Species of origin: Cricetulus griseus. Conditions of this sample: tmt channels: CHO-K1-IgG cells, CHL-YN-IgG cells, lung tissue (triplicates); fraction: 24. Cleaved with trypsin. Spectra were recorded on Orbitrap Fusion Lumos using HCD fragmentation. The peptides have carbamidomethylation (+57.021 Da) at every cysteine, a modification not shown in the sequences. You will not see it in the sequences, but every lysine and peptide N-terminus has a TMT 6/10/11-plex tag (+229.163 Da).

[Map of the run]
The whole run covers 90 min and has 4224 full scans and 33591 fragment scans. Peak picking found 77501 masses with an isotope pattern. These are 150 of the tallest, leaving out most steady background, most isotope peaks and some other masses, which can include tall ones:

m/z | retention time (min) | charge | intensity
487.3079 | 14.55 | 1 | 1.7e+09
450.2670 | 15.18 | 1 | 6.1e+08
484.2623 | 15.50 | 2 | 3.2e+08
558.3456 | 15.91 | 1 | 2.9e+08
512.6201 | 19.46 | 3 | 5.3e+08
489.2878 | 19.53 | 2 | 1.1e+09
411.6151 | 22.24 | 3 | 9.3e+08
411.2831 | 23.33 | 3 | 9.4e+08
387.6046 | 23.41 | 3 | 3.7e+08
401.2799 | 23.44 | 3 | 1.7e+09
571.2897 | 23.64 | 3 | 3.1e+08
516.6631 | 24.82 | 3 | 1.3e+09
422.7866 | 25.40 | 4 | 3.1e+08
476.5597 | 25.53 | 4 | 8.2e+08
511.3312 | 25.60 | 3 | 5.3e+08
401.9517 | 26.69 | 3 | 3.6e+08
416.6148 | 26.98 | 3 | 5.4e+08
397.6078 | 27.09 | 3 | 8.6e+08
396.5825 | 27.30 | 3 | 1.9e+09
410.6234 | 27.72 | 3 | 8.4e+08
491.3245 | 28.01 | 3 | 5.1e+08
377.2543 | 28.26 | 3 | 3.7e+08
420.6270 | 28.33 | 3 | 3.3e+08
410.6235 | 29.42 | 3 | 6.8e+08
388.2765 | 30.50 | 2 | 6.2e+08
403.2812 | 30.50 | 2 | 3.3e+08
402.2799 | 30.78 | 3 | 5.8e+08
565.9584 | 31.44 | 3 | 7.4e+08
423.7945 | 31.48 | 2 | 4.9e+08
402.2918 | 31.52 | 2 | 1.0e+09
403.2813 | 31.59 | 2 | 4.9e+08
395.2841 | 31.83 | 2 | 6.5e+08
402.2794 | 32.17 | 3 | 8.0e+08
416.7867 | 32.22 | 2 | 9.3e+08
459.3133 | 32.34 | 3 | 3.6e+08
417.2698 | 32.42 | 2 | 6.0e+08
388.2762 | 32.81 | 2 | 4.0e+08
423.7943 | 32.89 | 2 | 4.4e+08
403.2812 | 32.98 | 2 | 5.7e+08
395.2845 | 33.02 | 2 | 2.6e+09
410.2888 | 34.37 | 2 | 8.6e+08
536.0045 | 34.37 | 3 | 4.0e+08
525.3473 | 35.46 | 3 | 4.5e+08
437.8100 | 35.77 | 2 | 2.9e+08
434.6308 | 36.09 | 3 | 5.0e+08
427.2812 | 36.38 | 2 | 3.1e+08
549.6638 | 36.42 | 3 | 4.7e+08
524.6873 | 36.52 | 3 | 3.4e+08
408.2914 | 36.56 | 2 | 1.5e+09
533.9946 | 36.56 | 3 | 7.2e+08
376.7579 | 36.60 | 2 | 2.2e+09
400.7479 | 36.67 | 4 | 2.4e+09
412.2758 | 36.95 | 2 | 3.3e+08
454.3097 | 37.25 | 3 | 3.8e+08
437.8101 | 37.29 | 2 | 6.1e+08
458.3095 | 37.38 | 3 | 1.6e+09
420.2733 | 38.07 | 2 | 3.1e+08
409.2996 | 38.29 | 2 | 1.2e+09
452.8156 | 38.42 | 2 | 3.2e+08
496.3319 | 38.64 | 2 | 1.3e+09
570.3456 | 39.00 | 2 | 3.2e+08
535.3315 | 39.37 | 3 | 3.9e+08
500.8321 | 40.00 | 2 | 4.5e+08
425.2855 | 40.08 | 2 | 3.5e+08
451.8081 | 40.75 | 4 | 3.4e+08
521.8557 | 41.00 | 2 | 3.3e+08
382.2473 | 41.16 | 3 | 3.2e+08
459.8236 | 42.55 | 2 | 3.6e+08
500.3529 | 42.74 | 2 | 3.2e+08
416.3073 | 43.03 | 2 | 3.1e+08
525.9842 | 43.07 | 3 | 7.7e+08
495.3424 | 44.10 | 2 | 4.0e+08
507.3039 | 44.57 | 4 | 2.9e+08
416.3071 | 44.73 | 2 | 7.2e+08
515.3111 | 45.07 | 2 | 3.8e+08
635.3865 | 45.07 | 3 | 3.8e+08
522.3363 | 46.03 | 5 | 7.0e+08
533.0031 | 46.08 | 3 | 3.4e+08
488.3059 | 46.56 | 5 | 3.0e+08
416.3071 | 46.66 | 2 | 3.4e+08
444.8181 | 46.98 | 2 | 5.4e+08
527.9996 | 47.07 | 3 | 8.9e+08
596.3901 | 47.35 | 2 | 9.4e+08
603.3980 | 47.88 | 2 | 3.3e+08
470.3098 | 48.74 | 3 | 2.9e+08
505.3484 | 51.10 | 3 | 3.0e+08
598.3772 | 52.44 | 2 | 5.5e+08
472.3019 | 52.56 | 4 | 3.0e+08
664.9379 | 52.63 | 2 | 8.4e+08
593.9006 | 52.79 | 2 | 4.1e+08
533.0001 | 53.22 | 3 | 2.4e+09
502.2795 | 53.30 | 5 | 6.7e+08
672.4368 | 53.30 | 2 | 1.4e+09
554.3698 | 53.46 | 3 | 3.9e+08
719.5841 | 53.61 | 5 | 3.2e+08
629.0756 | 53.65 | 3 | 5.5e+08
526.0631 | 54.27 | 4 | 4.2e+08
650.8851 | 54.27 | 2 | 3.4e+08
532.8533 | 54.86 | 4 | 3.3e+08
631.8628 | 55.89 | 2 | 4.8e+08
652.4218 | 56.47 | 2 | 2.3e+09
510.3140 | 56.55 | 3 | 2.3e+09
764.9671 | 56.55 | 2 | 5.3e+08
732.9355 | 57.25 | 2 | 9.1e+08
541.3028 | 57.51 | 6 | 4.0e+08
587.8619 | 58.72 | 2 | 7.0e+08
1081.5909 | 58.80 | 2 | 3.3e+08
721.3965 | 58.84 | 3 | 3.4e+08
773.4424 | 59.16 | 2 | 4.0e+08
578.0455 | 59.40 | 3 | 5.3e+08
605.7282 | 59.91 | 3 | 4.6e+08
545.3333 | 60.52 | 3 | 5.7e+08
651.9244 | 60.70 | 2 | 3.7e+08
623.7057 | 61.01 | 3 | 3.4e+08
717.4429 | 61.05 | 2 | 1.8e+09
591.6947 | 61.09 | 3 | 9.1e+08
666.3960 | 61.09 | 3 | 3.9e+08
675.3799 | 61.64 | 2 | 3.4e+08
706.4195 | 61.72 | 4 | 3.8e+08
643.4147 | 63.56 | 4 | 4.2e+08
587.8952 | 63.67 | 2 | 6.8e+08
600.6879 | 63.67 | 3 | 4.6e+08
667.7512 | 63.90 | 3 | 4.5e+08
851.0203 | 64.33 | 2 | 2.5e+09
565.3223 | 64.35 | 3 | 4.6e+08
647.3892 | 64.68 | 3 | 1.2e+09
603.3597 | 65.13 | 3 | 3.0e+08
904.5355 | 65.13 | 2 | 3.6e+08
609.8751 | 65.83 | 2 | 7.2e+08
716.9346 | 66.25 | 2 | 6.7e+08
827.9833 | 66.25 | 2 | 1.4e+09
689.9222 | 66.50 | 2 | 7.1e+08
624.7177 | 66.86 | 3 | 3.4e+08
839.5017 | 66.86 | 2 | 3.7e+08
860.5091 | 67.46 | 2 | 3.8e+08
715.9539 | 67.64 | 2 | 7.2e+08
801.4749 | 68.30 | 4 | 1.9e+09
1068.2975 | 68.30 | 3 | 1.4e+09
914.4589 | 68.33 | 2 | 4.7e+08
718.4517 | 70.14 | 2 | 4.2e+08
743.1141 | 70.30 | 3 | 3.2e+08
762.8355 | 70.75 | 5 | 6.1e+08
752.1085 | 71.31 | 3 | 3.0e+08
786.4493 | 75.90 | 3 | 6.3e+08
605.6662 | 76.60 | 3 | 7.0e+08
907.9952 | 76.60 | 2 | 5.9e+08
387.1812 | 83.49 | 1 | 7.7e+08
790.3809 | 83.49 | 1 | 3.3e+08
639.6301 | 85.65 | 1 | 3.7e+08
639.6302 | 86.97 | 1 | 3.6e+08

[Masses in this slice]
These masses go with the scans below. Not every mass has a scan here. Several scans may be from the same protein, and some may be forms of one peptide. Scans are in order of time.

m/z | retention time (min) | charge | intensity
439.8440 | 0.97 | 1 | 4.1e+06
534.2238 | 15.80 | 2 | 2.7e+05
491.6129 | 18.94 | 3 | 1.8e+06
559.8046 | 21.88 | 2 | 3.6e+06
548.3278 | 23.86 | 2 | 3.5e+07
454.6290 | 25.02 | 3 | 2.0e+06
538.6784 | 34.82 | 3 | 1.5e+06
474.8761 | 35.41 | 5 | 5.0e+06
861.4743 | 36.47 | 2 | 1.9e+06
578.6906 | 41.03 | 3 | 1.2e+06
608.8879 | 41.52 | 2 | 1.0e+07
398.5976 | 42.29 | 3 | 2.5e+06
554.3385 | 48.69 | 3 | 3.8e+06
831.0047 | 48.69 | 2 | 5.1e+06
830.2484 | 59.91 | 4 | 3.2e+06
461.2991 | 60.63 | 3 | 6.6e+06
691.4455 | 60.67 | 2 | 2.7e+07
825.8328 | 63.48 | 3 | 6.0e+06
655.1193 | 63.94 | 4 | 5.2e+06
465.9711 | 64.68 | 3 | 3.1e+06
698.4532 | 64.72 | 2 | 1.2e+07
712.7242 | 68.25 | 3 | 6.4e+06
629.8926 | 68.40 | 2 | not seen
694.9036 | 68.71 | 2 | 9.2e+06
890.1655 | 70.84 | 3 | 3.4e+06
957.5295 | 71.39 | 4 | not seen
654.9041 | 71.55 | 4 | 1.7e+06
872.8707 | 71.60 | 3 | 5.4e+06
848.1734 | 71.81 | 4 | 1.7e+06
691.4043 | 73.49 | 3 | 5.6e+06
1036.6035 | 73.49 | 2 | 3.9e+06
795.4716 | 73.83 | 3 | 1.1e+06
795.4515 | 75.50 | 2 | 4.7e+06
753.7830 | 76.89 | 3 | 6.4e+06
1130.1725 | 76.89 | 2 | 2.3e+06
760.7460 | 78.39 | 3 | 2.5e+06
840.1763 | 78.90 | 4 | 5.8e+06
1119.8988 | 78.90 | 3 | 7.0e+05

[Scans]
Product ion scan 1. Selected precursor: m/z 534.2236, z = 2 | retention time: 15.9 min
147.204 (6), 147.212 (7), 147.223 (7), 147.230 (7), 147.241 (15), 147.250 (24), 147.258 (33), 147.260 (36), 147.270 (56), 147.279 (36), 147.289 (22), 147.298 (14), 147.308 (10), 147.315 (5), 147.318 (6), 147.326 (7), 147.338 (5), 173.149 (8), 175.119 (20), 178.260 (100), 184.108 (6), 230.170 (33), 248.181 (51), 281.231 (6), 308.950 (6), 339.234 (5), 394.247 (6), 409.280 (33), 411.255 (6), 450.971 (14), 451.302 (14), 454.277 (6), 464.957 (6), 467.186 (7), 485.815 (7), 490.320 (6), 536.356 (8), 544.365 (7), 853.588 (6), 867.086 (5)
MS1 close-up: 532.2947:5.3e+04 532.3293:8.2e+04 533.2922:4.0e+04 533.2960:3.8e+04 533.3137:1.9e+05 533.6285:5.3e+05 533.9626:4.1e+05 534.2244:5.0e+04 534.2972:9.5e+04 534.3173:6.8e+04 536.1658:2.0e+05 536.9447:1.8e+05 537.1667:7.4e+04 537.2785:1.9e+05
Match: no peptide assigned

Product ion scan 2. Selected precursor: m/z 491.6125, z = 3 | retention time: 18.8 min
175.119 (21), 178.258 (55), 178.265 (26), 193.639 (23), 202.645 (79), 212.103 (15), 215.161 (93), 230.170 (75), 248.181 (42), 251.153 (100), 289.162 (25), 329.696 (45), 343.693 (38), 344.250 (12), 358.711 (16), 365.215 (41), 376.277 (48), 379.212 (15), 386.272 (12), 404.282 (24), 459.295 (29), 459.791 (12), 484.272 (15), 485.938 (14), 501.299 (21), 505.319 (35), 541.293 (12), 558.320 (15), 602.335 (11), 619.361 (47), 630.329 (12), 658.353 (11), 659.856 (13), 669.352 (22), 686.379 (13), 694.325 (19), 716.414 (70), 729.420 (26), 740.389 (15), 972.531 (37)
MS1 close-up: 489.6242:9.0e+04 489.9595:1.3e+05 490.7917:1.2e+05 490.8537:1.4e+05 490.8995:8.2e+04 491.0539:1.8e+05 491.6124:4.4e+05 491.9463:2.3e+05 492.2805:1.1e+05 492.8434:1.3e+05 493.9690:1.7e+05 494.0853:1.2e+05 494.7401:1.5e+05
Match: RN[+0.9840]GQAPNEK, very high
Explained peaks: 251.153 (b2(2+)); 230.170 (whole tag); 716.414 (y4); 376.277 (y1); 619.361 (y3); 343.693 (b4(2+)); 972.531 (y7); 505.319 (y2); 193.639 (b1(2+)); 669.352 (b4-NH3); 501.299 (b2); 358.711 (y4(2+)); 558.320 (b3); 379.212 (b5(2+)); 212.103 (int PN); 484.272 (b2-NH3); 740.389 (b5-NH3); 485.938 (precursor-NH3(3+)); 686.379 (b4); 386.272 (b1); 541.293 (b3-NH3); 602.335 (y3-NH3)

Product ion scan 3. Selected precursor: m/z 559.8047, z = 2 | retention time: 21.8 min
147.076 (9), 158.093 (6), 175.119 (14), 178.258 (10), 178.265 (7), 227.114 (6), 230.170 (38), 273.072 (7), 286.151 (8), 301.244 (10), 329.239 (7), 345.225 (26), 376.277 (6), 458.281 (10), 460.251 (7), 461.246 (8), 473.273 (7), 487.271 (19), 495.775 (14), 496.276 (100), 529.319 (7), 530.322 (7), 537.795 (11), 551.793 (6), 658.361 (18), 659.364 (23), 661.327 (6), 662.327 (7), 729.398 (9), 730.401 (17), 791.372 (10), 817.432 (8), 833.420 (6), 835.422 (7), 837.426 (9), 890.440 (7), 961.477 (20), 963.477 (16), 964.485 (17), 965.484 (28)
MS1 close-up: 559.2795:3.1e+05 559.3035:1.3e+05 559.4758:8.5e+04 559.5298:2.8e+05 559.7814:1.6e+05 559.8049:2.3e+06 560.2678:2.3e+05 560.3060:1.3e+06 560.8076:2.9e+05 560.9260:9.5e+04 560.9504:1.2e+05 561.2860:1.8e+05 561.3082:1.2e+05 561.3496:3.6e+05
Match: VEAEASRQ, very high
Explained peaks: 230.170 (whole tag); 658.361 (b4); 301.244 (a1); 458.281 (b2); 147.076 (y1); 729.398 (b5); 461.246 (y4); 286.151 (y2-NH3); 329.239 (b1); 529.319 (b3); 661.327 (y6)

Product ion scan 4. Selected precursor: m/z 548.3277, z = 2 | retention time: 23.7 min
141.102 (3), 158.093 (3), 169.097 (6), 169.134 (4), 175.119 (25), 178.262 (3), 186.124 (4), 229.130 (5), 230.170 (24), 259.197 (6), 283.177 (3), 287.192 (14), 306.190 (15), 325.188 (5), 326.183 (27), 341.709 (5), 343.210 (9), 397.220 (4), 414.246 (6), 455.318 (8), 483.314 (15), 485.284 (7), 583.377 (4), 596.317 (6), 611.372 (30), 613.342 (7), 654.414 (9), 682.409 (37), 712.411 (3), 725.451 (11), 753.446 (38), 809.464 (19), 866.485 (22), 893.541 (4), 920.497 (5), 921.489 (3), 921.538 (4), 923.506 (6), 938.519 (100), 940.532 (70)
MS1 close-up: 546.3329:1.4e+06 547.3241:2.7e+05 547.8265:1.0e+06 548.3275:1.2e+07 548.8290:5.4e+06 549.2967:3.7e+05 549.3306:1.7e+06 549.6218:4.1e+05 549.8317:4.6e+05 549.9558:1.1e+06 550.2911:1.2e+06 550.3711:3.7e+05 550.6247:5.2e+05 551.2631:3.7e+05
Match: GPVQAAPAR, very high
Explained peaks: 753.446 (b6); 682.409 (b5); 611.372 (b4); 326.183 (y3-NH3); 175.119 (y1); 230.170 (whole tag); 809.464 (y8); 483.314 (b3); 287.192 (b1); 725.451 (a6); 343.210 (y3); 654.414 (a5); 455.318 (a3); 613.342 (y6); 485.284 (y5); 169.097 (int AP); 414.246 (y4); 259.197 (a1); 596.317 (y6-NH3); 229.130 (y2-NH3); 325.188 (int PVQ); 583.377 (a4); 397.220 (y4-NH3); 921.538 (b8); 893.541 (a8); 141.102 (int AP-CO); 158.093 (y1-NH3); 712.411 (y7)

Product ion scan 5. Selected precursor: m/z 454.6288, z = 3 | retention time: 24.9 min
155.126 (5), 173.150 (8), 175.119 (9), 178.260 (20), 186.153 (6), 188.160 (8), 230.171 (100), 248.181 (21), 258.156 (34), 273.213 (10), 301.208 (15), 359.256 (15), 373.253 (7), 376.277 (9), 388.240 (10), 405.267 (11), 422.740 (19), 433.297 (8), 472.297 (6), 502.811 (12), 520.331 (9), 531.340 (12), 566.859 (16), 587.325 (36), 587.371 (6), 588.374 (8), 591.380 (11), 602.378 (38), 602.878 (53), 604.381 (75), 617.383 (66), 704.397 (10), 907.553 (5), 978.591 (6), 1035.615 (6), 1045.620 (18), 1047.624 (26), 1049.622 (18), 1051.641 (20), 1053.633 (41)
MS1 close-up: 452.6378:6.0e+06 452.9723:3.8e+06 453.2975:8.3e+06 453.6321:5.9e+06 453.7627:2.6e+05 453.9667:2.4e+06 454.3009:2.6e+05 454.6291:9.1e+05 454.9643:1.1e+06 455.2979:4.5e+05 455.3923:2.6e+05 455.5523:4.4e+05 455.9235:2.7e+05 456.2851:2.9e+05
Match: ASKPSGK, very high
Explained peaks: 230.171 (whole tag); 617.383 (y4); 301.208 (b1); 531.340 (y6(2+)); 273.213 (a1); 388.240 (b2); 376.277 (y1); 520.331 (y3); 433.297 (y2); 373.253 (b3(2+))

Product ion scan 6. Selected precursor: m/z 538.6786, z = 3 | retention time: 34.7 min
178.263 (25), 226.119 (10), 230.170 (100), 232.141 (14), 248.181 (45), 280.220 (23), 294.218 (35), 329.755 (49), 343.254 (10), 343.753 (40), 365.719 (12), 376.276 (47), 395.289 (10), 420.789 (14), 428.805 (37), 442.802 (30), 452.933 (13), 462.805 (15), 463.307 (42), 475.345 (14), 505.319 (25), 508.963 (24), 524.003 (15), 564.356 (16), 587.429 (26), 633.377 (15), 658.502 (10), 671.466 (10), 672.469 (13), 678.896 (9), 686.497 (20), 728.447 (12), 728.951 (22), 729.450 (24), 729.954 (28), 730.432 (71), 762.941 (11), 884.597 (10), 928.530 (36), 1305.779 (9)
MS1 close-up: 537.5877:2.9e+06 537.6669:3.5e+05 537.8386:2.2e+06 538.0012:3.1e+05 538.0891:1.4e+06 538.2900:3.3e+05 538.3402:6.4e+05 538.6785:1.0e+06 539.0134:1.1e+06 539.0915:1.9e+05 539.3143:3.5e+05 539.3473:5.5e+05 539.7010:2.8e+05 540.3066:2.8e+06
Match: KVPTPQEK, very high
Explained peaks: 230.170 (whole tag); 730.432 (y4); 376.276 (y1); 343.753 (b2(2+)); 928.530 (y6); 294.218 (b1(2+)); 442.802 (b4(2+)); 587.429 (b1); 505.319 (y2); 686.497 (b2); 633.377 (y3); 365.719 (y4(2+)); 658.502 (a2); 884.597 (b4)

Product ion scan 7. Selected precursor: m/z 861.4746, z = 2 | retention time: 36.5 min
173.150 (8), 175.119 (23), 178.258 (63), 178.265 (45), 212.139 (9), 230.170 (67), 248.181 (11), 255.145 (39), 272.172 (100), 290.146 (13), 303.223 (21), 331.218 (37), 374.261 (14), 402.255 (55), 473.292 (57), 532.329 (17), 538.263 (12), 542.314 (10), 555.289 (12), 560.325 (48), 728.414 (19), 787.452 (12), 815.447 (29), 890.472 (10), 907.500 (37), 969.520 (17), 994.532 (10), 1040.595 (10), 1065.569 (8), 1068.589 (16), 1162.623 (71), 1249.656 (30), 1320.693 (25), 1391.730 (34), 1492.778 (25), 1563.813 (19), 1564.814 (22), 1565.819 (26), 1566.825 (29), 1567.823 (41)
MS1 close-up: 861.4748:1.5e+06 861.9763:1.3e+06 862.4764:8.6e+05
Match: TAASPASPGVVGPEPR, very high
Explained peaks: 272.172 (y2); 1162.623 (y12); 230.170 (whole tag); 473.292 (b3); 402.255 (b2); 560.325 (b4); 255.145 (y2-NH3); 907.500 (y9); 331.218 (b1); 1391.730 (y15); 1249.656 (y13); 815.447 (b7); 1320.693 (y14); 175.119 (y1); 303.223 (a1); 728.414 (b6); 969.520 (b9); 532.329 (a4); 1068.589 (b10); 374.261 (a2); 538.263 (y5-NH3); 787.452 (a7); 555.289 (y5); 542.314 (b4-H2O); 1040.595 (a10); 994.532 (y10); 890.472 (y9-NH3); 1065.569 (y11)

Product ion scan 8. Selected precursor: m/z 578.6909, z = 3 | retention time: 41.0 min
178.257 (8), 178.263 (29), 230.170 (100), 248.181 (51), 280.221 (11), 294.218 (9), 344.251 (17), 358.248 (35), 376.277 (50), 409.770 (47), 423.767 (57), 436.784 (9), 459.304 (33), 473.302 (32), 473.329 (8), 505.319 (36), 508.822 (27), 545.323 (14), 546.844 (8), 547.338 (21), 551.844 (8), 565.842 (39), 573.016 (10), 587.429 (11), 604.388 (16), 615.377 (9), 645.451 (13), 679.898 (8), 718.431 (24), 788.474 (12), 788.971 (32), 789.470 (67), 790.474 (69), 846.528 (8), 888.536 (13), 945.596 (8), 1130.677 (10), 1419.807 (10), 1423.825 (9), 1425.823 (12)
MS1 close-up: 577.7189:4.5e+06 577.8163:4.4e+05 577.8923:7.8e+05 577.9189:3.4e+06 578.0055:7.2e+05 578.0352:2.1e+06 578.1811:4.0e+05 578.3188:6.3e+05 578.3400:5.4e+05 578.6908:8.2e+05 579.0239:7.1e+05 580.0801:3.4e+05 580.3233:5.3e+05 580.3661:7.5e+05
Match: KQMVANVEK, very high
Explained peaks: 230.170 (whole tag); 789.470 (y5); 423.767 (b3(2+)); 376.277 (y1); 565.842 (b6(2+)); 505.319 (y2); 358.248 (b2(2+)); 473.302 (b4(2+)); 508.822 (b5(2+)); 718.431 (y4); 604.388 (y3); 888.536 (y6); 587.429 (b1); 1130.677 (b6); 573.016 (precursor-NH3(3+)); 294.218 (b1(2+)); 615.377 (b7(2+)); 679.898 (b8(2+)); 945.596 (b4); 846.528 (b3)

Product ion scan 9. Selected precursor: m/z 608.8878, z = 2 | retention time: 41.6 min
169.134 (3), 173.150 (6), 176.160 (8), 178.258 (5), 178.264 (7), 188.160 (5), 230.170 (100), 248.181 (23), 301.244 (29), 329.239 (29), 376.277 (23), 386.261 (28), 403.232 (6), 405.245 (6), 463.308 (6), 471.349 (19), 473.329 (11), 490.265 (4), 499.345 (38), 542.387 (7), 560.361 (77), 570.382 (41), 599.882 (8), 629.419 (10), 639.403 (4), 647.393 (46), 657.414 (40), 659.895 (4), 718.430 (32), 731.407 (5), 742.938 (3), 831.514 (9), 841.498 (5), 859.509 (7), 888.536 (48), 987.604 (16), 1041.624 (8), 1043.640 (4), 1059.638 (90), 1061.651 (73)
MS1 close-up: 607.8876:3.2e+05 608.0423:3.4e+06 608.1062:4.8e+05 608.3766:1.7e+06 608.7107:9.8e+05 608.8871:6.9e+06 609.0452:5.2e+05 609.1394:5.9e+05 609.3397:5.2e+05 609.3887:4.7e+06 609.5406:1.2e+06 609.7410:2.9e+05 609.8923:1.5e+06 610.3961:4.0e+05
Match: VGLASPSK, very high
Explained peaks: 230.170 (whole tag); 560.361 (y3); 888.536 (y7); 647.393 (y4); 570.382 (b4); 657.414 (b5); 499.345 (b3); 718.430 (y5); 301.244 (a1); 329.239 (b1); 386.261 (b2); 376.277 (y1); 471.349 (a3); 629.419 (a5); 831.514 (y6); 599.882 (precursor-H2O(2+)); 542.387 (a4); 463.308 (y2); 841.498 (b7); 639.403 (b5-H2O)

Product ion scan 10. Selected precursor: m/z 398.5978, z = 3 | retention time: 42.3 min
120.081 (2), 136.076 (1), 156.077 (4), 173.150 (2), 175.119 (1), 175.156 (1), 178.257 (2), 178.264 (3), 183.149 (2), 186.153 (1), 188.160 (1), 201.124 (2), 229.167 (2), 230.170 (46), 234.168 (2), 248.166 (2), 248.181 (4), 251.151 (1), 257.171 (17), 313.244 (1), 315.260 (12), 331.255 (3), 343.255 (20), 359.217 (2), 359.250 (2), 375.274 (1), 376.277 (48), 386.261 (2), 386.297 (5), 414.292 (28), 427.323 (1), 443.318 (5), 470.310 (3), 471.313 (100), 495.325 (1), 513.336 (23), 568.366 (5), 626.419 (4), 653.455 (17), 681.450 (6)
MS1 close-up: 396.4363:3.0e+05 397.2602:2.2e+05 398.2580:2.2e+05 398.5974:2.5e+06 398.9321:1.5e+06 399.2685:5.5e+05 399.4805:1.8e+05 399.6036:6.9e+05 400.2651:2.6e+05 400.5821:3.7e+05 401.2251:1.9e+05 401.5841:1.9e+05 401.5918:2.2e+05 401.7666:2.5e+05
Match: LAGPLHK, very high
Explained peaks: 471.313 (b3); 376.277 (y1); 230.170 (whole tag); 414.292 (b2); 513.336 (y2); 343.255 (b1); 653.455 (a5); 257.171 (y2(2+)); 315.260 (a1); 681.450 (b5); 443.318 (a3); 568.366 (b4); 386.297 (a2); 626.419 (y3); 359.250 (y1-NH3); 495.325 (y2-H2O); 251.151 (int LH)

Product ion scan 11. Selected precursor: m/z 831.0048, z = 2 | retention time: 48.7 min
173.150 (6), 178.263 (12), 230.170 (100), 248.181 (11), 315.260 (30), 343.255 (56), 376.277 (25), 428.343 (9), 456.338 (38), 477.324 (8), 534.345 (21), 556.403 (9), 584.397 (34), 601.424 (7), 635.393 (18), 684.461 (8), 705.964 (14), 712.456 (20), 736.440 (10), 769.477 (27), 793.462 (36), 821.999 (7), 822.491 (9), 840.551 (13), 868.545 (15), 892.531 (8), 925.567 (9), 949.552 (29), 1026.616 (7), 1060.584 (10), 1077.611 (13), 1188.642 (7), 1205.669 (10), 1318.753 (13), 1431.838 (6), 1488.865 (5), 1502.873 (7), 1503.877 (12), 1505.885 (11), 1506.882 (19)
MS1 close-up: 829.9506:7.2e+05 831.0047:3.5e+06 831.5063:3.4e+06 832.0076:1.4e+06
Match: LLQQGVGTTGTK, very high
Explained peaks: 230.170 (whole tag); 343.255 (b1); 456.338 (b2); 793.462 (y6); 584.397 (b3); 315.260 (a1); 949.552 (y8); 769.477 (b5); 376.277 (y1); 534.345 (y3); 712.456 (b4); 635.393 (y4); 868.545 (b6); 1077.611 (y9); 1318.753 (y11); 840.551 (a6); 1060.584 (y9-NH3); 1205.669 (y10); 736.440 (y5); 428.343 (a2); 822.491 (precursor-NH3(2+)); 925.567 (b7); 556.403 (a3); 477.324 (y2); 684.461 (a4); 892.531 (y7); 1026.616 (b8); 1188.642 (y10-NH3); 821.999 (precursor-H2O(2+))

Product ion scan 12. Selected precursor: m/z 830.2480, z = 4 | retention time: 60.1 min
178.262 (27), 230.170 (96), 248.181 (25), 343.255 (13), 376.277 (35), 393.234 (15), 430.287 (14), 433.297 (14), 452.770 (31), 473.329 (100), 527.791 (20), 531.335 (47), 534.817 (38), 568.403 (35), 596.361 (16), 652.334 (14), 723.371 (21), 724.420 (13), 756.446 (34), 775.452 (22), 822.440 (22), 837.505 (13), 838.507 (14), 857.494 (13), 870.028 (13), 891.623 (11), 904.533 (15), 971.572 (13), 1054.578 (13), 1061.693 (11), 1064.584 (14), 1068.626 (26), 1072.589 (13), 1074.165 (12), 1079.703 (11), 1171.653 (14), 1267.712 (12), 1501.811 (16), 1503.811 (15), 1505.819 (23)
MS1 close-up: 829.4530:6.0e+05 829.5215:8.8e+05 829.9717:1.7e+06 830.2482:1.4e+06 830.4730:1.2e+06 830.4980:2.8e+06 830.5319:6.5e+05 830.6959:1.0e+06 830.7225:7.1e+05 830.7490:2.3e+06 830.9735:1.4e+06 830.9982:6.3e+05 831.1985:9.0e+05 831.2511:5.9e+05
Match: ISTPQTNTVPIKPLISTPPVSSQPK, very high
Explained peaks: 473.329 (y2); 230.170 (whole tag); 531.335 (b3); 534.817 (y8(2+)); 568.403 (int PIK); 376.277 (y1); 756.446 (b5); 1068.626 (y8); 775.452 (y5); 1171.653 (b9); 430.287 (b2); 857.494 (b6); 870.028 (b12(2+)); 1054.578 (b8-H2O); 971.572 (y7); 1072.589 (b8); 343.255 (b1); 1074.165 (y16(2+)); 891.623 (int PIKPLI)

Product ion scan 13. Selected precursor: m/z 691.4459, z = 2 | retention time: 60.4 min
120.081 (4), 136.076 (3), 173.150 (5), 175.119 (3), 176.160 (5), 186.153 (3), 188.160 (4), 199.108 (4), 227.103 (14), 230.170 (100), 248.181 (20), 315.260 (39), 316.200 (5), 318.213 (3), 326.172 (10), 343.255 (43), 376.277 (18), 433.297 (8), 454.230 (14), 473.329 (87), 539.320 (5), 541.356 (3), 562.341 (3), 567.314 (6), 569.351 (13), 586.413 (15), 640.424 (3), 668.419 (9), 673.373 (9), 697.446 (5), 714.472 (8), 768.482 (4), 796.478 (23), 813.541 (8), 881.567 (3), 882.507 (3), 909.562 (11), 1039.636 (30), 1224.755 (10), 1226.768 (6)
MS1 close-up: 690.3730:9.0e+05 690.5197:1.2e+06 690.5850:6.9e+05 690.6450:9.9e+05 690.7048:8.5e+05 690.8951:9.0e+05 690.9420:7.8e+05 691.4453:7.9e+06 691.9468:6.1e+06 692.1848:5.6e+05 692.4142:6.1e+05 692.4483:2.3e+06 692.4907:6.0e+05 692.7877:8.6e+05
Match: LPEVQLPK, very high
Explained peaks: 230.170 (whole tag); 473.329 (y2); 343.255 (b1); 315.260 (a1); 1039.636 (y7); 796.478 (b5); 376.277 (y1); 586.413 (y3); 227.103 (int PE); 454.230 (int PEVQ); 569.351 (b3); 909.562 (b6); 326.172 (int PEV); 668.419 (b4); 714.472 (y4); 813.541 (y5); 567.314 (int PEVQL); 697.446 (y4-NH3); 199.108 (int PE-CO); 768.482 (a5); 640.424 (a4); 881.567 (a6); 541.356 (a3)

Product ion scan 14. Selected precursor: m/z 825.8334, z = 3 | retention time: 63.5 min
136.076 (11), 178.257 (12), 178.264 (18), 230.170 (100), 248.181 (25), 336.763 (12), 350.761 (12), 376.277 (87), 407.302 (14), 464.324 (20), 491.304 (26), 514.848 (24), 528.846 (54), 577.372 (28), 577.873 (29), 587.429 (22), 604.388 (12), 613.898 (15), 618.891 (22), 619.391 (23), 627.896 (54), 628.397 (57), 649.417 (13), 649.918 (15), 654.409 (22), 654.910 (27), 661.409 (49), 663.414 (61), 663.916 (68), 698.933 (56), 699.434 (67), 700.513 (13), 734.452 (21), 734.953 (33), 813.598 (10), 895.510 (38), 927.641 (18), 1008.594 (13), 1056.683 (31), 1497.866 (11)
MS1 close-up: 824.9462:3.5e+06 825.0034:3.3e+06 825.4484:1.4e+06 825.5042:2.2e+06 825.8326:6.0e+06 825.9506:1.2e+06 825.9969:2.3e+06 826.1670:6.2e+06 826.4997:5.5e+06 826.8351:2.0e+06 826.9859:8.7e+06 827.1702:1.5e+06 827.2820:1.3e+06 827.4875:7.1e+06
Match: not identified

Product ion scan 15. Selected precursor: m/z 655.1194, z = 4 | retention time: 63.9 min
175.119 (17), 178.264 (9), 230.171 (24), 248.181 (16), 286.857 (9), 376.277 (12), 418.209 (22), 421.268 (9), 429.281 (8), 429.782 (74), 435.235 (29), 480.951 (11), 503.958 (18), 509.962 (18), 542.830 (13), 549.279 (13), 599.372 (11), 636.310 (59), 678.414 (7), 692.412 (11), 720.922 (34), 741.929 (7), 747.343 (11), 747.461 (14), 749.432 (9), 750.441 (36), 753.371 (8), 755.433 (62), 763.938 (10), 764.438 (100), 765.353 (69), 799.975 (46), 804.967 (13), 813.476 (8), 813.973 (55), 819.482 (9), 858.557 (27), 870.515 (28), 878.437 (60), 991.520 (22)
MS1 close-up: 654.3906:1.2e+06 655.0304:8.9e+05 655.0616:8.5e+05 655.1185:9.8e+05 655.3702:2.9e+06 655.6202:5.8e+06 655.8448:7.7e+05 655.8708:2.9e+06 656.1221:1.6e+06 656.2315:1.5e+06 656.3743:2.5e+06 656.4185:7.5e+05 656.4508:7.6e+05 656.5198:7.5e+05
Match: RKDPELWGSVLLESNPYR, very high
Explained peaks: 764.438 (b9(2+)); 429.782 (b3(2+)); 765.353 (y6); 755.433 (b9-H2O(2+)); 878.437 (y7); 636.310 (y5); 813.973 (b10(2+)); 720.922 (b8(2+)); 435.235 (y3); 870.515 (b11(2+)); 858.557 (b3); 230.171 (whole tag); 991.520 (y8); 418.209 (y3-NH3); 509.962 (b9(3+)); 175.119 (y1); 549.279 (y4); 542.830 (b5(2+)); 804.967 (b10-H2O(2+)); 747.343 (y6-H2O); 692.412 (b7(2+)); 599.372 (b6(2+)); 480.951 (b8(3+)); 286.857 (b3(3+)); 421.268 (b3-NH3(2+))

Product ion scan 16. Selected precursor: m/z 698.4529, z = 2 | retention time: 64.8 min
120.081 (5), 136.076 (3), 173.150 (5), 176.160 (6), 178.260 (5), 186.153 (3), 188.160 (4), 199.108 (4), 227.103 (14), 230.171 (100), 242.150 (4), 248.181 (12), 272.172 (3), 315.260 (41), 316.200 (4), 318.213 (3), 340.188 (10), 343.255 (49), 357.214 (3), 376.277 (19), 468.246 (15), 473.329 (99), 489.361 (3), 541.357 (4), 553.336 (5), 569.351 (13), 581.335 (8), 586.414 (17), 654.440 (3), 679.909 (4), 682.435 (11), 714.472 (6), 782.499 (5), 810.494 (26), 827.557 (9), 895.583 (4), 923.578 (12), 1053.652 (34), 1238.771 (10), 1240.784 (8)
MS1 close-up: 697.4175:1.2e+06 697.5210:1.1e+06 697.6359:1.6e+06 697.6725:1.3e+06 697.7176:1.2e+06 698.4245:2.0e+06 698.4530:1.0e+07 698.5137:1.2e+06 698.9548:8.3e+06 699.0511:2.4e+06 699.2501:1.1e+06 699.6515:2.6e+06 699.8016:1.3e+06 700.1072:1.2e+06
Match: LPELQLPK, very high
Explained peaks: 230.171 (whole tag); 473.329 (y2); 343.255 (b1); 315.260 (a1); 1053.652 (y7); 810.494 (b5); 376.277 (y1); 586.414 (y3); 468.246 (int PELQ); 227.103 (int PE); 569.351 (b3); 923.578 (b6); 682.435 (b4); 340.188 (int PEL); 827.557 (y5); 714.472 (y4); 782.499 (a5); 199.108 (int PE-CO); 895.583 (a6); 242.150 (int LQ); 541.357 (a3); 654.440 (a4)

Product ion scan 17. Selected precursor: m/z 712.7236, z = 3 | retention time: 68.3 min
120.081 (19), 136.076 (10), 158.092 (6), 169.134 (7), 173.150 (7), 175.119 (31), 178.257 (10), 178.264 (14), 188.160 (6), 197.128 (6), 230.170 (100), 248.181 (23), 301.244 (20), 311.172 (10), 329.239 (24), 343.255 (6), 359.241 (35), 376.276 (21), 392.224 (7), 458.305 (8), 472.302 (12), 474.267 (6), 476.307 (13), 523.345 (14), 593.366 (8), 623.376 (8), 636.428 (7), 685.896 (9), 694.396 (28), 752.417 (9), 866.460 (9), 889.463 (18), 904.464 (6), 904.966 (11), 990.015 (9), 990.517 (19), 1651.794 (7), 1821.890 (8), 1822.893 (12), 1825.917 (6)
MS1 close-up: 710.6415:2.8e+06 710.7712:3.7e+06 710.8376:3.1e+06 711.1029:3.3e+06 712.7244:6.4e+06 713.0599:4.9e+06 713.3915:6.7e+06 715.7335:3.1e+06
Match: VFFENFKYEDALR, very high
Explained peaks: 230.170 (whole tag); 359.241 (y3); 175.119 (y1); 329.239 (b1); 301.244 (a1); 120.081 (imm F); 889.463 (b10(2+)); 476.307 (b2); 904.966 (y12(2+) iso1); 136.076 (imm Y); 685.896 (b7(2+)); 752.417 (b4); 866.460 (b5); 623.376 (b3); 904.464 (y12(2+)); 474.267 (y4); 158.092 (y1-NH3)

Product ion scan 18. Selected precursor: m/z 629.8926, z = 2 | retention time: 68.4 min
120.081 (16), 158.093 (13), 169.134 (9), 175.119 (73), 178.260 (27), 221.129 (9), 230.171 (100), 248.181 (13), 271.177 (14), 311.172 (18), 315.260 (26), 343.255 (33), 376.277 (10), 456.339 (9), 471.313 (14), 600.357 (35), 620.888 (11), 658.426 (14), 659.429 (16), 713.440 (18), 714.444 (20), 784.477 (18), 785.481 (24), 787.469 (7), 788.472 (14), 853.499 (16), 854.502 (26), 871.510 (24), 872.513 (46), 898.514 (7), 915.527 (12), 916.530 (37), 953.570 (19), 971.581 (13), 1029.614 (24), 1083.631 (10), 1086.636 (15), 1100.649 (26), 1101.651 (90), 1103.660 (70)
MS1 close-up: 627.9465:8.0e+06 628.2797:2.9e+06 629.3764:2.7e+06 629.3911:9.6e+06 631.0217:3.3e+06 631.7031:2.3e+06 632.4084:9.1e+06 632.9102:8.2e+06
Match: LQELASVLR with an M+1 precursor, very high
Explained peaks: 230.171 (whole tag); 175.119 (y1); 872.513 (b6 iso1); 916.530 (y8 iso1); 600.357 (b3); 343.255 (b1); 854.502 (b6-H2O iso1); 315.260 (a1); 785.481 (b5 iso1); 871.510 (b6); 714.444 (b4 iso1); 713.440 (b4); 784.477 (b5); 659.429 (y6 iso1); 853.499 (b6-H2O); 471.313 (b2); 658.426 (y6); 271.177 (y2-NH3); 788.472 (y7 iso1); 158.093 (y1-NH3); 915.527 (y8); 787.469 (y7)

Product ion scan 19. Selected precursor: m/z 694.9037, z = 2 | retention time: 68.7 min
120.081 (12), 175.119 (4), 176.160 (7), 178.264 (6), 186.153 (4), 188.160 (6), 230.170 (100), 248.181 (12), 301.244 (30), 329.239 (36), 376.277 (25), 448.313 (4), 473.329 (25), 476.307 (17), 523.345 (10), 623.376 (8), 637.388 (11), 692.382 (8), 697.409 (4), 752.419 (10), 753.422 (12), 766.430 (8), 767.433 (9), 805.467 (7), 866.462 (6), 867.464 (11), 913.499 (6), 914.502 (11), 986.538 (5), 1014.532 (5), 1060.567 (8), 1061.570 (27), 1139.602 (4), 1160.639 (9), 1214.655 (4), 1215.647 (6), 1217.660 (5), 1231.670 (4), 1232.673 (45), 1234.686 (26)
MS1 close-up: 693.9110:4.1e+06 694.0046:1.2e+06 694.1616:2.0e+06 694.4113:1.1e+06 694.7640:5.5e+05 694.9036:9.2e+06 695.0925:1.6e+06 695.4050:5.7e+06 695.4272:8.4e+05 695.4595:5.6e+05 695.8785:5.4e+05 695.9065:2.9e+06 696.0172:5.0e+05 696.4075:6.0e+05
Against scan 17, the neutral mass is about 747.36 Da lighter. Shared peaks include scan 17's b1, b2, b3, b4 and b5.
Match: VFFENFK, very high
Explained peaks: 230.170 (whole tag); 329.239 (b1); 301.244 (a1); 376.277 (y1); 476.307 (b2); 120.081 (imm F); 637.388 (y3); 523.345 (y2); 752.419 (b4); 766.430 (y4); 623.376 (b3); 1060.567 (y6); 913.499 (y5); 866.462 (b5); 448.313 (a2)

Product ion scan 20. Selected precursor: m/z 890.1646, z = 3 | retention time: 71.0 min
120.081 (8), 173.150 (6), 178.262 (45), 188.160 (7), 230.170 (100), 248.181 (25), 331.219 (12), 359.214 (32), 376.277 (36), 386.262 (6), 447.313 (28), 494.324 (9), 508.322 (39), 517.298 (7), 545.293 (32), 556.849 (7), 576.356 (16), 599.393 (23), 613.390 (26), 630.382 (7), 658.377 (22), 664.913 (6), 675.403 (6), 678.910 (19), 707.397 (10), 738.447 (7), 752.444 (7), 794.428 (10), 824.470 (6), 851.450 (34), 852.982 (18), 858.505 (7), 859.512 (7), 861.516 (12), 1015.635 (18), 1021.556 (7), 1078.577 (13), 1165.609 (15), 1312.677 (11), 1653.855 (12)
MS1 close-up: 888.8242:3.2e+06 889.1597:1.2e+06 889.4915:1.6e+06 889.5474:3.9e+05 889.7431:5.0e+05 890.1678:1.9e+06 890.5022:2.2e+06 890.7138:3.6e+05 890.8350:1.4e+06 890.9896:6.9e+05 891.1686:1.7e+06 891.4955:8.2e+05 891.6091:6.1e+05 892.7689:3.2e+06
Match: EWIKPIMFSGGIGSMEAK, very high
Explained peaks: 230.170 (whole tag); 508.322 (b4(2+)); 376.277 (y1); 851.450 (y6); 359.214 (b1); 545.293 (b2); 447.313 (y2); 613.390 (b6(2+)); 658.377 (b3); 678.910 (b7(2+)); 852.982 (b11(2+)); 1015.635 (b4); 576.356 (y3); 1165.609 (y10); 1078.577 (y9); 1653.855 (y14); 331.219 (a1); 1312.677 (y11); 707.397 (y4); 794.428 (y5); 120.081 (imm F); 517.298 (a2); 556.849 (b5(2+)); 1021.556 (y8); 630.382 (a3); 752.444 (b8(2+)); 824.470 (b10(2+))

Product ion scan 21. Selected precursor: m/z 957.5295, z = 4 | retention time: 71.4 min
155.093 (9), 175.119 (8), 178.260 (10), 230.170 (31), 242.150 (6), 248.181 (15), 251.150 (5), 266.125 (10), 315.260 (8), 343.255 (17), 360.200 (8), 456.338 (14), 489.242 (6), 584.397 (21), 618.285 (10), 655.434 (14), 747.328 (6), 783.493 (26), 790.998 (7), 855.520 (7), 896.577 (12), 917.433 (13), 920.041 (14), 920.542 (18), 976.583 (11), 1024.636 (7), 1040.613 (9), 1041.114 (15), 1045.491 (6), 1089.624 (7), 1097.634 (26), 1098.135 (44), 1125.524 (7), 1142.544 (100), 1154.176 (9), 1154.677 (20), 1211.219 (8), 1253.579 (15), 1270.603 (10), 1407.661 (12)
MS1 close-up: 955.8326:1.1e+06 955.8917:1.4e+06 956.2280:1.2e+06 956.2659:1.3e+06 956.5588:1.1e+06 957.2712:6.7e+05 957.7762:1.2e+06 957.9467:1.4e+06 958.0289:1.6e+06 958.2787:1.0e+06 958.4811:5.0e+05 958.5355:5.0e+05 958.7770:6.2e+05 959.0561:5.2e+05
Match: LLQAQLQAQKEELQNLLHQPQGLEEENAR, very high
Explained peaks: 1142.544 (y10); 1098.135 (b15(2+) iso1); 230.170 (whole tag); 783.493 (b5); 1097.634 (b15(2+)); 584.397 (b3); 1154.677 (b16(2+) iso1); 920.542 (b12(2+) iso1); 343.255 (b1); 1041.114 (b14(2+) iso1); 1253.579 (y11-NH3); 456.338 (b2); 920.041 (b12(2+)); 655.434 (b4); 917.433 (y8); 1407.661 (y12); 896.577 (b6); 976.583 (b13(2+)); 1270.603 (y11); 266.125 (int HQ); 618.285 (y5); 1040.613 (b14(2+)); 1154.176 (b16(2+)); 175.119 (y1); 360.200 (y3); 315.260 (a1); 1024.636 (b7); 855.520 (b11(2+)); 1125.524 (y10-NH3); 790.998 (b10(2+)); 489.242 (y4); 747.328 (y6); 1045.491 (y9); 242.150 (int LQ); 251.150 (int LH)

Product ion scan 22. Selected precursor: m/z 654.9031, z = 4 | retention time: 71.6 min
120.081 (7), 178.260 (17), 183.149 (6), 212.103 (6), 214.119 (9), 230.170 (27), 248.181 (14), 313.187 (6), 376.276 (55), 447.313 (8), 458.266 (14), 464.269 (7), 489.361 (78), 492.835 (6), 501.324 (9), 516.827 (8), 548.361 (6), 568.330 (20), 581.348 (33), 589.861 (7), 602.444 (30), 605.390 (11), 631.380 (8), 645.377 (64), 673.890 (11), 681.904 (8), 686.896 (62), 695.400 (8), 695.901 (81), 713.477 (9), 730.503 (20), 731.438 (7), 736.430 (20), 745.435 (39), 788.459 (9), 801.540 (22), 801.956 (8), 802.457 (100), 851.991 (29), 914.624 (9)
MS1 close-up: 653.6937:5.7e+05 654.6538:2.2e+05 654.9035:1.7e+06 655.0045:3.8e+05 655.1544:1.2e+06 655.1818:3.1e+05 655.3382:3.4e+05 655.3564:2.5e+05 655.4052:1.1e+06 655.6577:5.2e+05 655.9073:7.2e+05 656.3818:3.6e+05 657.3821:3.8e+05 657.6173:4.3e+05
Match: KTGLSSEQTVNVLAQILK, very high
Explained peaks: 802.457 (b11(2+)); 695.901 (b9(2+)); 489.361 (y2); 645.377 (b8(2+)); 686.896 (b9-H2O(2+)); 376.276 (y1); 745.435 (b10(2+)); 581.348 (b7(2+)); 602.444 (y3); 851.991 (b12(2+)); 230.170 (whole tag); 801.540 (y5); 736.430 (b10-H2O(2+)); 730.503 (y4); 605.390 (y9-NH3(2+)); 914.624 (y6); 713.477 (y4-NH3); 214.119 (int VN); 516.827 (b6(2+)); 313.187 (int VNV)

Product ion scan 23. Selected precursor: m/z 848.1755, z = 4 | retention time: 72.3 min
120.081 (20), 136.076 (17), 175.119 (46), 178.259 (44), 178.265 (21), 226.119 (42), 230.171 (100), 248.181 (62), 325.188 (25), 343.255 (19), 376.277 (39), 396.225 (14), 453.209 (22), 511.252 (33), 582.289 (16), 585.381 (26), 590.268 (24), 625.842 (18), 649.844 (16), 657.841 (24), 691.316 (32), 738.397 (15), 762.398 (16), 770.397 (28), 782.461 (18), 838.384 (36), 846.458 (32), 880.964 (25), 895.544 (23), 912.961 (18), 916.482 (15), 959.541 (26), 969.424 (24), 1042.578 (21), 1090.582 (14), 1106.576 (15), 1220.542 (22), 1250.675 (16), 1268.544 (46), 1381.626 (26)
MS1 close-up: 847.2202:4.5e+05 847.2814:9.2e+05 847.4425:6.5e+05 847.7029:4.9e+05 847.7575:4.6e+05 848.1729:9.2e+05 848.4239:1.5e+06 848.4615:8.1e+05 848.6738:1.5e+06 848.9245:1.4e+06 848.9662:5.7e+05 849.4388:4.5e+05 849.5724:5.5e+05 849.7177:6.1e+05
Match: LLEM[+15.9949]NLM[+15.9949]HAPQVADAILGNQMFTHYDR, very high
Explained peaks: 230.171 (whole tag); 175.119 (y1); 1268.544 (y10); 226.119 (int PQ); 838.384 (y6); 511.252 (int PQVAD); 691.316 (y5); 846.458 (b5); 770.397 (b11(2+)); 1381.626 (y11); 585.381 (b3); 959.541 (b6); 325.188 (int PQV); 590.268 (y4); 969.424 (y7); 657.841 (b9(2+)); 895.544 (b6-CH4SO); 453.209 (y3); 1042.578 (b7-CH4SO); 120.081 (imm F); 343.255 (b1); 912.961 (b14(2+)); 782.461 (b5-CH4SO); 136.076 (imm Y); 582.289 (int PQVADA); 1250.675 (b9-CH4SO); 1106.576 (b7); 396.225 (int APQV)

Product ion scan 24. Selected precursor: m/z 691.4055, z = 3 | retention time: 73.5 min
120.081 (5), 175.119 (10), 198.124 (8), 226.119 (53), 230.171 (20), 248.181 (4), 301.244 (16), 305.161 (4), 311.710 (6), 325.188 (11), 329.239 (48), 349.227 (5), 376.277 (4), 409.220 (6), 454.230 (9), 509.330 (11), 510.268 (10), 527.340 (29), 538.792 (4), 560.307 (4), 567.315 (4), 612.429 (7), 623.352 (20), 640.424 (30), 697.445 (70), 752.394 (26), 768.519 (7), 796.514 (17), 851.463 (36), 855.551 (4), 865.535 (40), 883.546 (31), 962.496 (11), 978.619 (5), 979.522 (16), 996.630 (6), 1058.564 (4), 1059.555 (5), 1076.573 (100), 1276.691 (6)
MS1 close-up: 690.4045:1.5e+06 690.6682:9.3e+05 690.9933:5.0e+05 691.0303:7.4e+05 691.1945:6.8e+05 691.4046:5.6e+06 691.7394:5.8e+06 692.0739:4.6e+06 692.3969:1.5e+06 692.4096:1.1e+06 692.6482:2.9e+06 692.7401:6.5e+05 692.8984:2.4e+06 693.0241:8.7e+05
Match: VPTLGVSLPQVELTSFR, very high
Explained peaks: 1076.573 (y9); 697.445 (b5); 226.119 (int PQ); 329.239 (b1); 865.535 (b7-H2O); 851.463 (y7); 883.546 (b7); 640.424 (b4); 527.340 (b3); 752.394 (y6); 230.171 (whole tag); 623.352 (y5); 796.514 (b6); 979.522 (y8); 301.244 (a1); 325.188 (int PQV); 962.496 (y8-NH3); 509.330 (b3-H2O); 175.119 (y1); 510.268 (y4); 454.230 (int PQVE); 198.124 (int PQ-CO); 612.429 (a4); 768.519 (a6); 996.630 (b8); 409.220 (y3); 1276.691 (y11); 978.619 (b8-H2O); 1059.555 (y9-NH3); 120.081 (imm F); 855.551 (a7); 1058.564 (y9-H2O); 305.161 (y2-NH3); 567.315 (int PQVEL); 538.792 (y9(2+))

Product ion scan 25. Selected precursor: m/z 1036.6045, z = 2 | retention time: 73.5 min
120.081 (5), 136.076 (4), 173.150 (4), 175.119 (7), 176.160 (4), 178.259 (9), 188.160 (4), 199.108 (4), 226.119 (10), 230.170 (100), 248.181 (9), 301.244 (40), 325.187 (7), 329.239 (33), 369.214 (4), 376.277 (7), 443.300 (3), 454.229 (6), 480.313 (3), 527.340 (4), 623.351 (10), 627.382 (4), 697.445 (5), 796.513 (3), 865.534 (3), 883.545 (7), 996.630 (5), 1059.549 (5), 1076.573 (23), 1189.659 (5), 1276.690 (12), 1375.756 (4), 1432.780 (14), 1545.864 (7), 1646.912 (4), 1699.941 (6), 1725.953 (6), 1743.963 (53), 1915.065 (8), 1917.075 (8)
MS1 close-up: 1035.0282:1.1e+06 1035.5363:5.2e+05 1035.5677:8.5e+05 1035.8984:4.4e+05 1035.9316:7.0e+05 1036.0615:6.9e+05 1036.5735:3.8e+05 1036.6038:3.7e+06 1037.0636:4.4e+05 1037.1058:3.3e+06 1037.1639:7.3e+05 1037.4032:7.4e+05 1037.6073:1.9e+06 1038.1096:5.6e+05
Same neutral mass as scan 24, in a different charge state and at about the same time. Recurring here: scan 24's b5, b6, b7, b8, y1, y5, y9 and y11.
Match: VPTLGVSLPQVELTSFR, very high
Explained peaks: 230.170 (whole tag); 1743.963 (y16); 301.244 (a1); 329.239 (b1); 1076.573 (y9); 1432.780 (y13); 1276.690 (y11); 623.351 (y5); 226.119 (int PQ); 883.545 (b7); 175.119 (y1); 325.187 (int PQV); 1545.864 (y14); 454.229 (int PQVE); 1725.953 (y16-H2O); 996.630 (b8); 697.445 (b5); 120.081 (imm F); 1059.549 (y9-NH3); 1189.659 (y10); 369.214 (int PTLG); 527.340 (b3); 1375.756 (y12); 199.108 (int PT); 1646.912 (y15); 865.534 (b7-H2O); 796.513 (b6)

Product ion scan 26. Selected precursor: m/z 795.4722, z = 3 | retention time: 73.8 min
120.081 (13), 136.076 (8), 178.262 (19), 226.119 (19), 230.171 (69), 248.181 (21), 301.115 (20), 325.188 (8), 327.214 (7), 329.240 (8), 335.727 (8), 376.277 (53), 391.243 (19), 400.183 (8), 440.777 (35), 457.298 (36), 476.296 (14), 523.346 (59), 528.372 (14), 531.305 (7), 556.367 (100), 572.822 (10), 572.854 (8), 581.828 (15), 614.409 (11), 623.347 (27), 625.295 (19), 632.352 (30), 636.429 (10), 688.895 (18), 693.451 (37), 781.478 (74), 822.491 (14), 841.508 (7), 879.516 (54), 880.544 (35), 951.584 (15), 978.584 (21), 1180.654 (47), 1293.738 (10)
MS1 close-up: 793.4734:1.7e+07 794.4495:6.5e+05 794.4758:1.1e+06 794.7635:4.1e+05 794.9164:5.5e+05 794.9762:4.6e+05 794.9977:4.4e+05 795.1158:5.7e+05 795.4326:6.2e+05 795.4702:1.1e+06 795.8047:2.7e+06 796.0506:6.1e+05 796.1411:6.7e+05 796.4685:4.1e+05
Match: VQVPQVAGGDLLVGEGIFK, very high
Explained peaks: 556.367 (b3); 781.478 (b5); 230.171 (whole tag); 523.346 (y2); 879.516 (y6); 376.277 (y1); 1180.654 (b10); 693.451 (y4); 457.298 (b2); 880.544 (b6); 978.584 (y7); 301.115 (int AGGD); 226.119 (int PQ); 951.584 (b7); 528.372 (a3); 822.491 (y5); 120.081 (imm F); 1293.738 (b11); 636.429 (y3); 325.188 (int QVP); 329.240 (b1)

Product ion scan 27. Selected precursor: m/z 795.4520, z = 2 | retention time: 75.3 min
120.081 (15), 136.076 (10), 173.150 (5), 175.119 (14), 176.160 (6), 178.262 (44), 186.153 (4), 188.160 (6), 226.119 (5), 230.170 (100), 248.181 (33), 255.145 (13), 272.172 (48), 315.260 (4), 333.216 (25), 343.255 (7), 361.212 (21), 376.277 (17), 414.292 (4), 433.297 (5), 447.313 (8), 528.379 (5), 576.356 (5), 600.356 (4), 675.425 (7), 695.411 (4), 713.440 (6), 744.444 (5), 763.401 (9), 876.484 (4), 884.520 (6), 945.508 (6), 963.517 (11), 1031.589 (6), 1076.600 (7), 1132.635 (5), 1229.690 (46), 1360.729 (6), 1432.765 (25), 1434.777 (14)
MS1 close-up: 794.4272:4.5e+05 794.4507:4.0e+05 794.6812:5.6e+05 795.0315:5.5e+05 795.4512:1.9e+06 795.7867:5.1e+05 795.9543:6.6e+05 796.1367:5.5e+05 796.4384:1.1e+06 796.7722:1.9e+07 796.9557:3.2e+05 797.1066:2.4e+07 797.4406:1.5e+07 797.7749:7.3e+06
Match: MPTFGLSLLEPR, very high
Explained peaks: 230.170 (whole tag); 272.172 (y2); 1229.690 (y11); 333.216 (a1); 361.212 (b1); 120.081 (imm F); 175.119 (y1); 255.145 (y2-NH3); 963.517 (b7); 763.401 (b5); 1076.600 (b8); 1031.589 (y9); 884.520 (y8); 945.508 (b7-H2O); 1132.635 (y10); 876.484 (b6)

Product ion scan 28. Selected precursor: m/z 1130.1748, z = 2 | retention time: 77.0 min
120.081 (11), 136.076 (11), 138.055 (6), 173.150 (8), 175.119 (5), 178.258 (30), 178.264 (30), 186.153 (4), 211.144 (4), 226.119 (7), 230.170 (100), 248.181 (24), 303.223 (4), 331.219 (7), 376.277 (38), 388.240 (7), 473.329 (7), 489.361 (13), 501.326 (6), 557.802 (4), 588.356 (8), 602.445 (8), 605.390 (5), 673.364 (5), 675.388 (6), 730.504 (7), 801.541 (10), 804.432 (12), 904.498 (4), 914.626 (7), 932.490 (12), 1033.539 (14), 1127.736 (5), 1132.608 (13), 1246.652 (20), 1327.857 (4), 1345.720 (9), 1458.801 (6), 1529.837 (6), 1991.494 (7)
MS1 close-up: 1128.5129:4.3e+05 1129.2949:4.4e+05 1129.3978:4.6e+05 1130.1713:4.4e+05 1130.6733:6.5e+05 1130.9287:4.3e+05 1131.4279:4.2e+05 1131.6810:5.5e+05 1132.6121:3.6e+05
Against scan 22, this peptide measures about 357.25 Da lighter. Recurring here: that scan's y1, y2, y3, y4, y5 and y6.
Match: TGLSSEQTVNVLAQILK, very high
Explained peaks: 230.170 (whole tag); 376.277 (y1); 1246.652 (b10); 1033.539 (b8); 489.361 (y2); 1132.608 (b9); 804.432 (b6); 932.490 (b7); 801.541 (y5); 1345.720 (b11); 602.445 (y3); 588.356 (b4); 914.626 (y6); 730.504 (y4); 331.219 (b1); 388.240 (b2); 473.329 (a3); 501.326 (b3); 1458.801 (b12); 675.388 (b5); 1529.837 (b13); 1127.736 (y8); 605.390 (y9-NH3(2+)); 1327.857 (y10); 904.498 (a7); 303.223 (a1)

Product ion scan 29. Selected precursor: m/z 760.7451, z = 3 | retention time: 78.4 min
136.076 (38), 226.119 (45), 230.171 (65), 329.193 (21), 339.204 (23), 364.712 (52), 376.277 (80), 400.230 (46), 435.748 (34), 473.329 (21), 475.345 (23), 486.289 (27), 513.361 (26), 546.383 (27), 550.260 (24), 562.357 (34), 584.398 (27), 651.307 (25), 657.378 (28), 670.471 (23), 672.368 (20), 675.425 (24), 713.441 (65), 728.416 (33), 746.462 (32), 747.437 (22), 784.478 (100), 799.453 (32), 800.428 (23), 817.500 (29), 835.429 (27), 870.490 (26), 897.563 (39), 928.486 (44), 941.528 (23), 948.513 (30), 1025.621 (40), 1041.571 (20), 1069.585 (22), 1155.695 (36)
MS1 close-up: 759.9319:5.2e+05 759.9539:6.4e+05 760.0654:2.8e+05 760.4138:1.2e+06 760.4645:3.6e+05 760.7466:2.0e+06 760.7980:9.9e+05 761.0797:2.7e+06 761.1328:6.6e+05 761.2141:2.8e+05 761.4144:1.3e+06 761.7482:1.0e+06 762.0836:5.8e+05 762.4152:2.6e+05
Match: QQWQQLYDTLNAWK, very high
Explained peaks: 376.277 (y1); 230.171 (whole tag); 928.486 (b5); 136.076 (imm Y); 562.357 (y2); 486.289 (b2); 800.428 (b4); 747.437 (y4); 672.368 (b3); 1041.571 (b6)
Apparently also in the isolation window: ALVAEALQVPQLAAEAVK, charge 3, m/z 760.46; its peaks: 475.345 (y2); 513.361 (b3); 546.383 (y3); 584.398 (b4); 675.425 (y4); 713.441 (b5); 746.462 (y5); 784.478 (b6); 817.500 (y6); 897.563 (b7); 1025.621 (b8); 1155.695 (y9)

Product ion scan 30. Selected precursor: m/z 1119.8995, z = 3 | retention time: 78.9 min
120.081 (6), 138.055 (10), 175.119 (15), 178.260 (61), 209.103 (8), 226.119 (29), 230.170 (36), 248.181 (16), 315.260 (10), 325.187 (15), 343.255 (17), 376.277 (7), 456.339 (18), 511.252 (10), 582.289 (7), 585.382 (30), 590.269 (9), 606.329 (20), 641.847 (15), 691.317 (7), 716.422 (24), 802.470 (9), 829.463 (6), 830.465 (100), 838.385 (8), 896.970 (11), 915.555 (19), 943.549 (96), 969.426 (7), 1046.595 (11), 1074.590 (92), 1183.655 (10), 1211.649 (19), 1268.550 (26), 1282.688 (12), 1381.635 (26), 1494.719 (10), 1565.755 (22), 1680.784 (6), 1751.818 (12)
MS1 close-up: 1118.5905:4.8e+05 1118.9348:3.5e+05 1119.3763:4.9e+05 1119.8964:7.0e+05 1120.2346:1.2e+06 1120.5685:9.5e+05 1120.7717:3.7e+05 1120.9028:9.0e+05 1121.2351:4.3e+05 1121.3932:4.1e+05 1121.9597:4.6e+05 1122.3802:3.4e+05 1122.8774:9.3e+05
Against scan 23, the neutral mass is about 32.00 Da lighter. The peaks in common include scan 23's b3, y1, y4, y5, y6, y7, y10 and y11. Shifted by that mass, divided by the ion's charge: scan 23's b7 to 1074.590, b9(2+) to 641.847, b14(2+) to 896.970.
Match: LLEMNLMHAPQVADAILGNQMFTHYDR, very high
Explained peaks: 830.465 (b5); 943.549 (b6); 1074.590 (b7); 230.170 (whole tag); 585.382 (b3); 226.119 (int PQ); 1381.635 (y11); 1268.550 (y10); 716.422 (b4); 1565.755 (y13); 606.329 (b8(2+)); 1211.649 (b8); 915.555 (a6); 456.339 (b2); 343.255 (b1); 641.847 (b9(2+)); 325.187 (int PQV); 175.119 (y1); 1751.818 (y15); 1282.688 (b9); 1046.595 (a7); 896.970 (b14(2+)); 315.260 (a1); 1183.655 (a8); 1494.719 (y12); 511.252 (int PQVAD); 590.269 (y4); 802.470 (a5); 209.103 (int HA); 838.385 (y6); 691.317 (y5); 582.289 (int PQVADA); 969.426 (y7); 120.081 (imm F); 1680.784 (y14)

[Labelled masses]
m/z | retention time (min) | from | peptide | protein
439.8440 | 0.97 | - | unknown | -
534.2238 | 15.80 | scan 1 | unknown | -
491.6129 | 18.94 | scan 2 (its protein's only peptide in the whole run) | RN[+0.9840]GQAPNEK | Cfap298 (rests on one peptide)
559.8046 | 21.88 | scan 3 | VEAEASRQ | Nab2
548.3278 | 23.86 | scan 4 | GPVQAAPAR | Prx
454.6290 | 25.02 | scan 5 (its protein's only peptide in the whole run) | ASKPSGK | General transcription factor 3C polypeptide 2 (G3GXT7) (rests on one peptide)
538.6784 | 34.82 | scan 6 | KVPTPQEK | Gtf2f1
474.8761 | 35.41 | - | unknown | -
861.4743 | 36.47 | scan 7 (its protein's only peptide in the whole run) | TAASPASPGVVGPEPR | Tspyl1 (rests on one peptide)
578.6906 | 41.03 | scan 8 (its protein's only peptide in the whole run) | KQMVANVEK | Vti1a (rests on one peptide)
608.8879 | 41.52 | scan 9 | VGLASPSK | Prx
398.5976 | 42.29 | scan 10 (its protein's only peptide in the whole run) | LAGPLHK | Ankmy2 (rests on one peptide)
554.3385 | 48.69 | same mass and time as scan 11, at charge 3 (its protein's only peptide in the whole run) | LLQQGVGTTGTK | MAU2 chromatid cohesion factor homolog (A0A061IQY6) (rests on one peptide)
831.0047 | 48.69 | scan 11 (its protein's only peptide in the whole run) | LLQQGVGTTGTK | MAU2 chromatid cohesion factor homolog (A0A061IQY6) (rests on one peptide)
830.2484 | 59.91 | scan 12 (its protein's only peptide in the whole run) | ISTPQTNTVPIKPLISTPPVSSQPK | Wac (rests on one peptide)
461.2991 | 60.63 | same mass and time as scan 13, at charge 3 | LPEVQLPK | Prx
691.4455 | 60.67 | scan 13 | LPEVQLPK | Prx
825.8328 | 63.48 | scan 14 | unknown | -
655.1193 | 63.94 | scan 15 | RKDPELWGSVLLESNPYR | Clathrin heavy chain (G3HJ89)
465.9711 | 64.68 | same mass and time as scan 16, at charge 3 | LPELQLPK | Prx
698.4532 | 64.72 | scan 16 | LPELQLPK | Prx
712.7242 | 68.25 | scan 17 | VFFENFKYEDALR | Prx
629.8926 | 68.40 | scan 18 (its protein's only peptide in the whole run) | LQELASVLR with an M+1 precursor | Pbxip1 (rests on one peptide)
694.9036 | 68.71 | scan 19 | VFFENFK | Prx
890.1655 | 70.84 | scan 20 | EWIKPIMFSGGIGSMEAK | Pfas
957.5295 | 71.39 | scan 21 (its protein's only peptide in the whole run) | LLQAQLQAQKEELQNLLHQPQGLEEENAR | Pbxip1 (rests on one peptide)
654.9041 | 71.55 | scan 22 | KTGLSSEQTVNVLAQILK | Gtf2f1
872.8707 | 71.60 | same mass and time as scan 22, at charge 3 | KTGLSSEQTVNVLAQILK | Gtf2f1
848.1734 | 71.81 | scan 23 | LLEM[+15.9949]NLM[+15.9949]HAPQVADAILGNQMFTHYDR | Clathrin heavy chain (G3HJ89)
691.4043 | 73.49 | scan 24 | VPTLGVSLPQVELTSFR | Prx
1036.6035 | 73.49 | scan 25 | VPTLGVSLPQVELTSFR | Prx
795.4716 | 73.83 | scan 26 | VQVPQVAGGDLLVGEGIFK | Prx
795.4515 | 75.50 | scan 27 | MPTFGLSLLEPR | Prx
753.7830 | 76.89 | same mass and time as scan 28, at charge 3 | TGLSSEQTVNVLAQILK | Gtf2f1
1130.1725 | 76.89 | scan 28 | TGLSSEQTVNVLAQILK | Gtf2f1
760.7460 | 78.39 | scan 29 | QQWQQLYDTLNAWK | Eif3m
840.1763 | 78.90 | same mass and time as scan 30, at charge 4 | LLEMNLMHAPQVADAILGNQMFTHYDR | Clathrin heavy chain (G3HJ89)
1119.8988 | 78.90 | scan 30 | LLEMNLMHAPQVADAILGNQMFTHYDR | Clathrin heavy chain (G3HJ89)

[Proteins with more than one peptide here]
- Scans 4, 9, 13, 16, 17, 19, 24, 25, 26 and 27: 9 peptides of Periaxin (Prx, A0A9J7GGT5). These scans cover residues 70-82, 177-185, 391-402, 464-471, 697-704, 1092-1108, 1127-1145 and 1308-1315 of its 1388 residues.
- Scans 6, 22 and 28: 3 peptides of Transcription initiation factor IIF subunit alpha (Gtf2f1, A0A8C2LLC1). These scans cover residues 329-336 and 473-490 of its 509 residues.
- Scans 15, 23 and 30: 2 peptides of Clathrin heavy chain (I79_010729, G3HJ89). These scans cover residues 584-610 and 950-967 of its 1960 residues.
- Scans 18 and 21: 2 peptides of Pre-B-cell leukemia transcription factor-interacting protein 1 isoform X1 (Pbxip1, A0A9J7J9V7). These scans cover residues 285-313 and 686-694 of its 805 residues.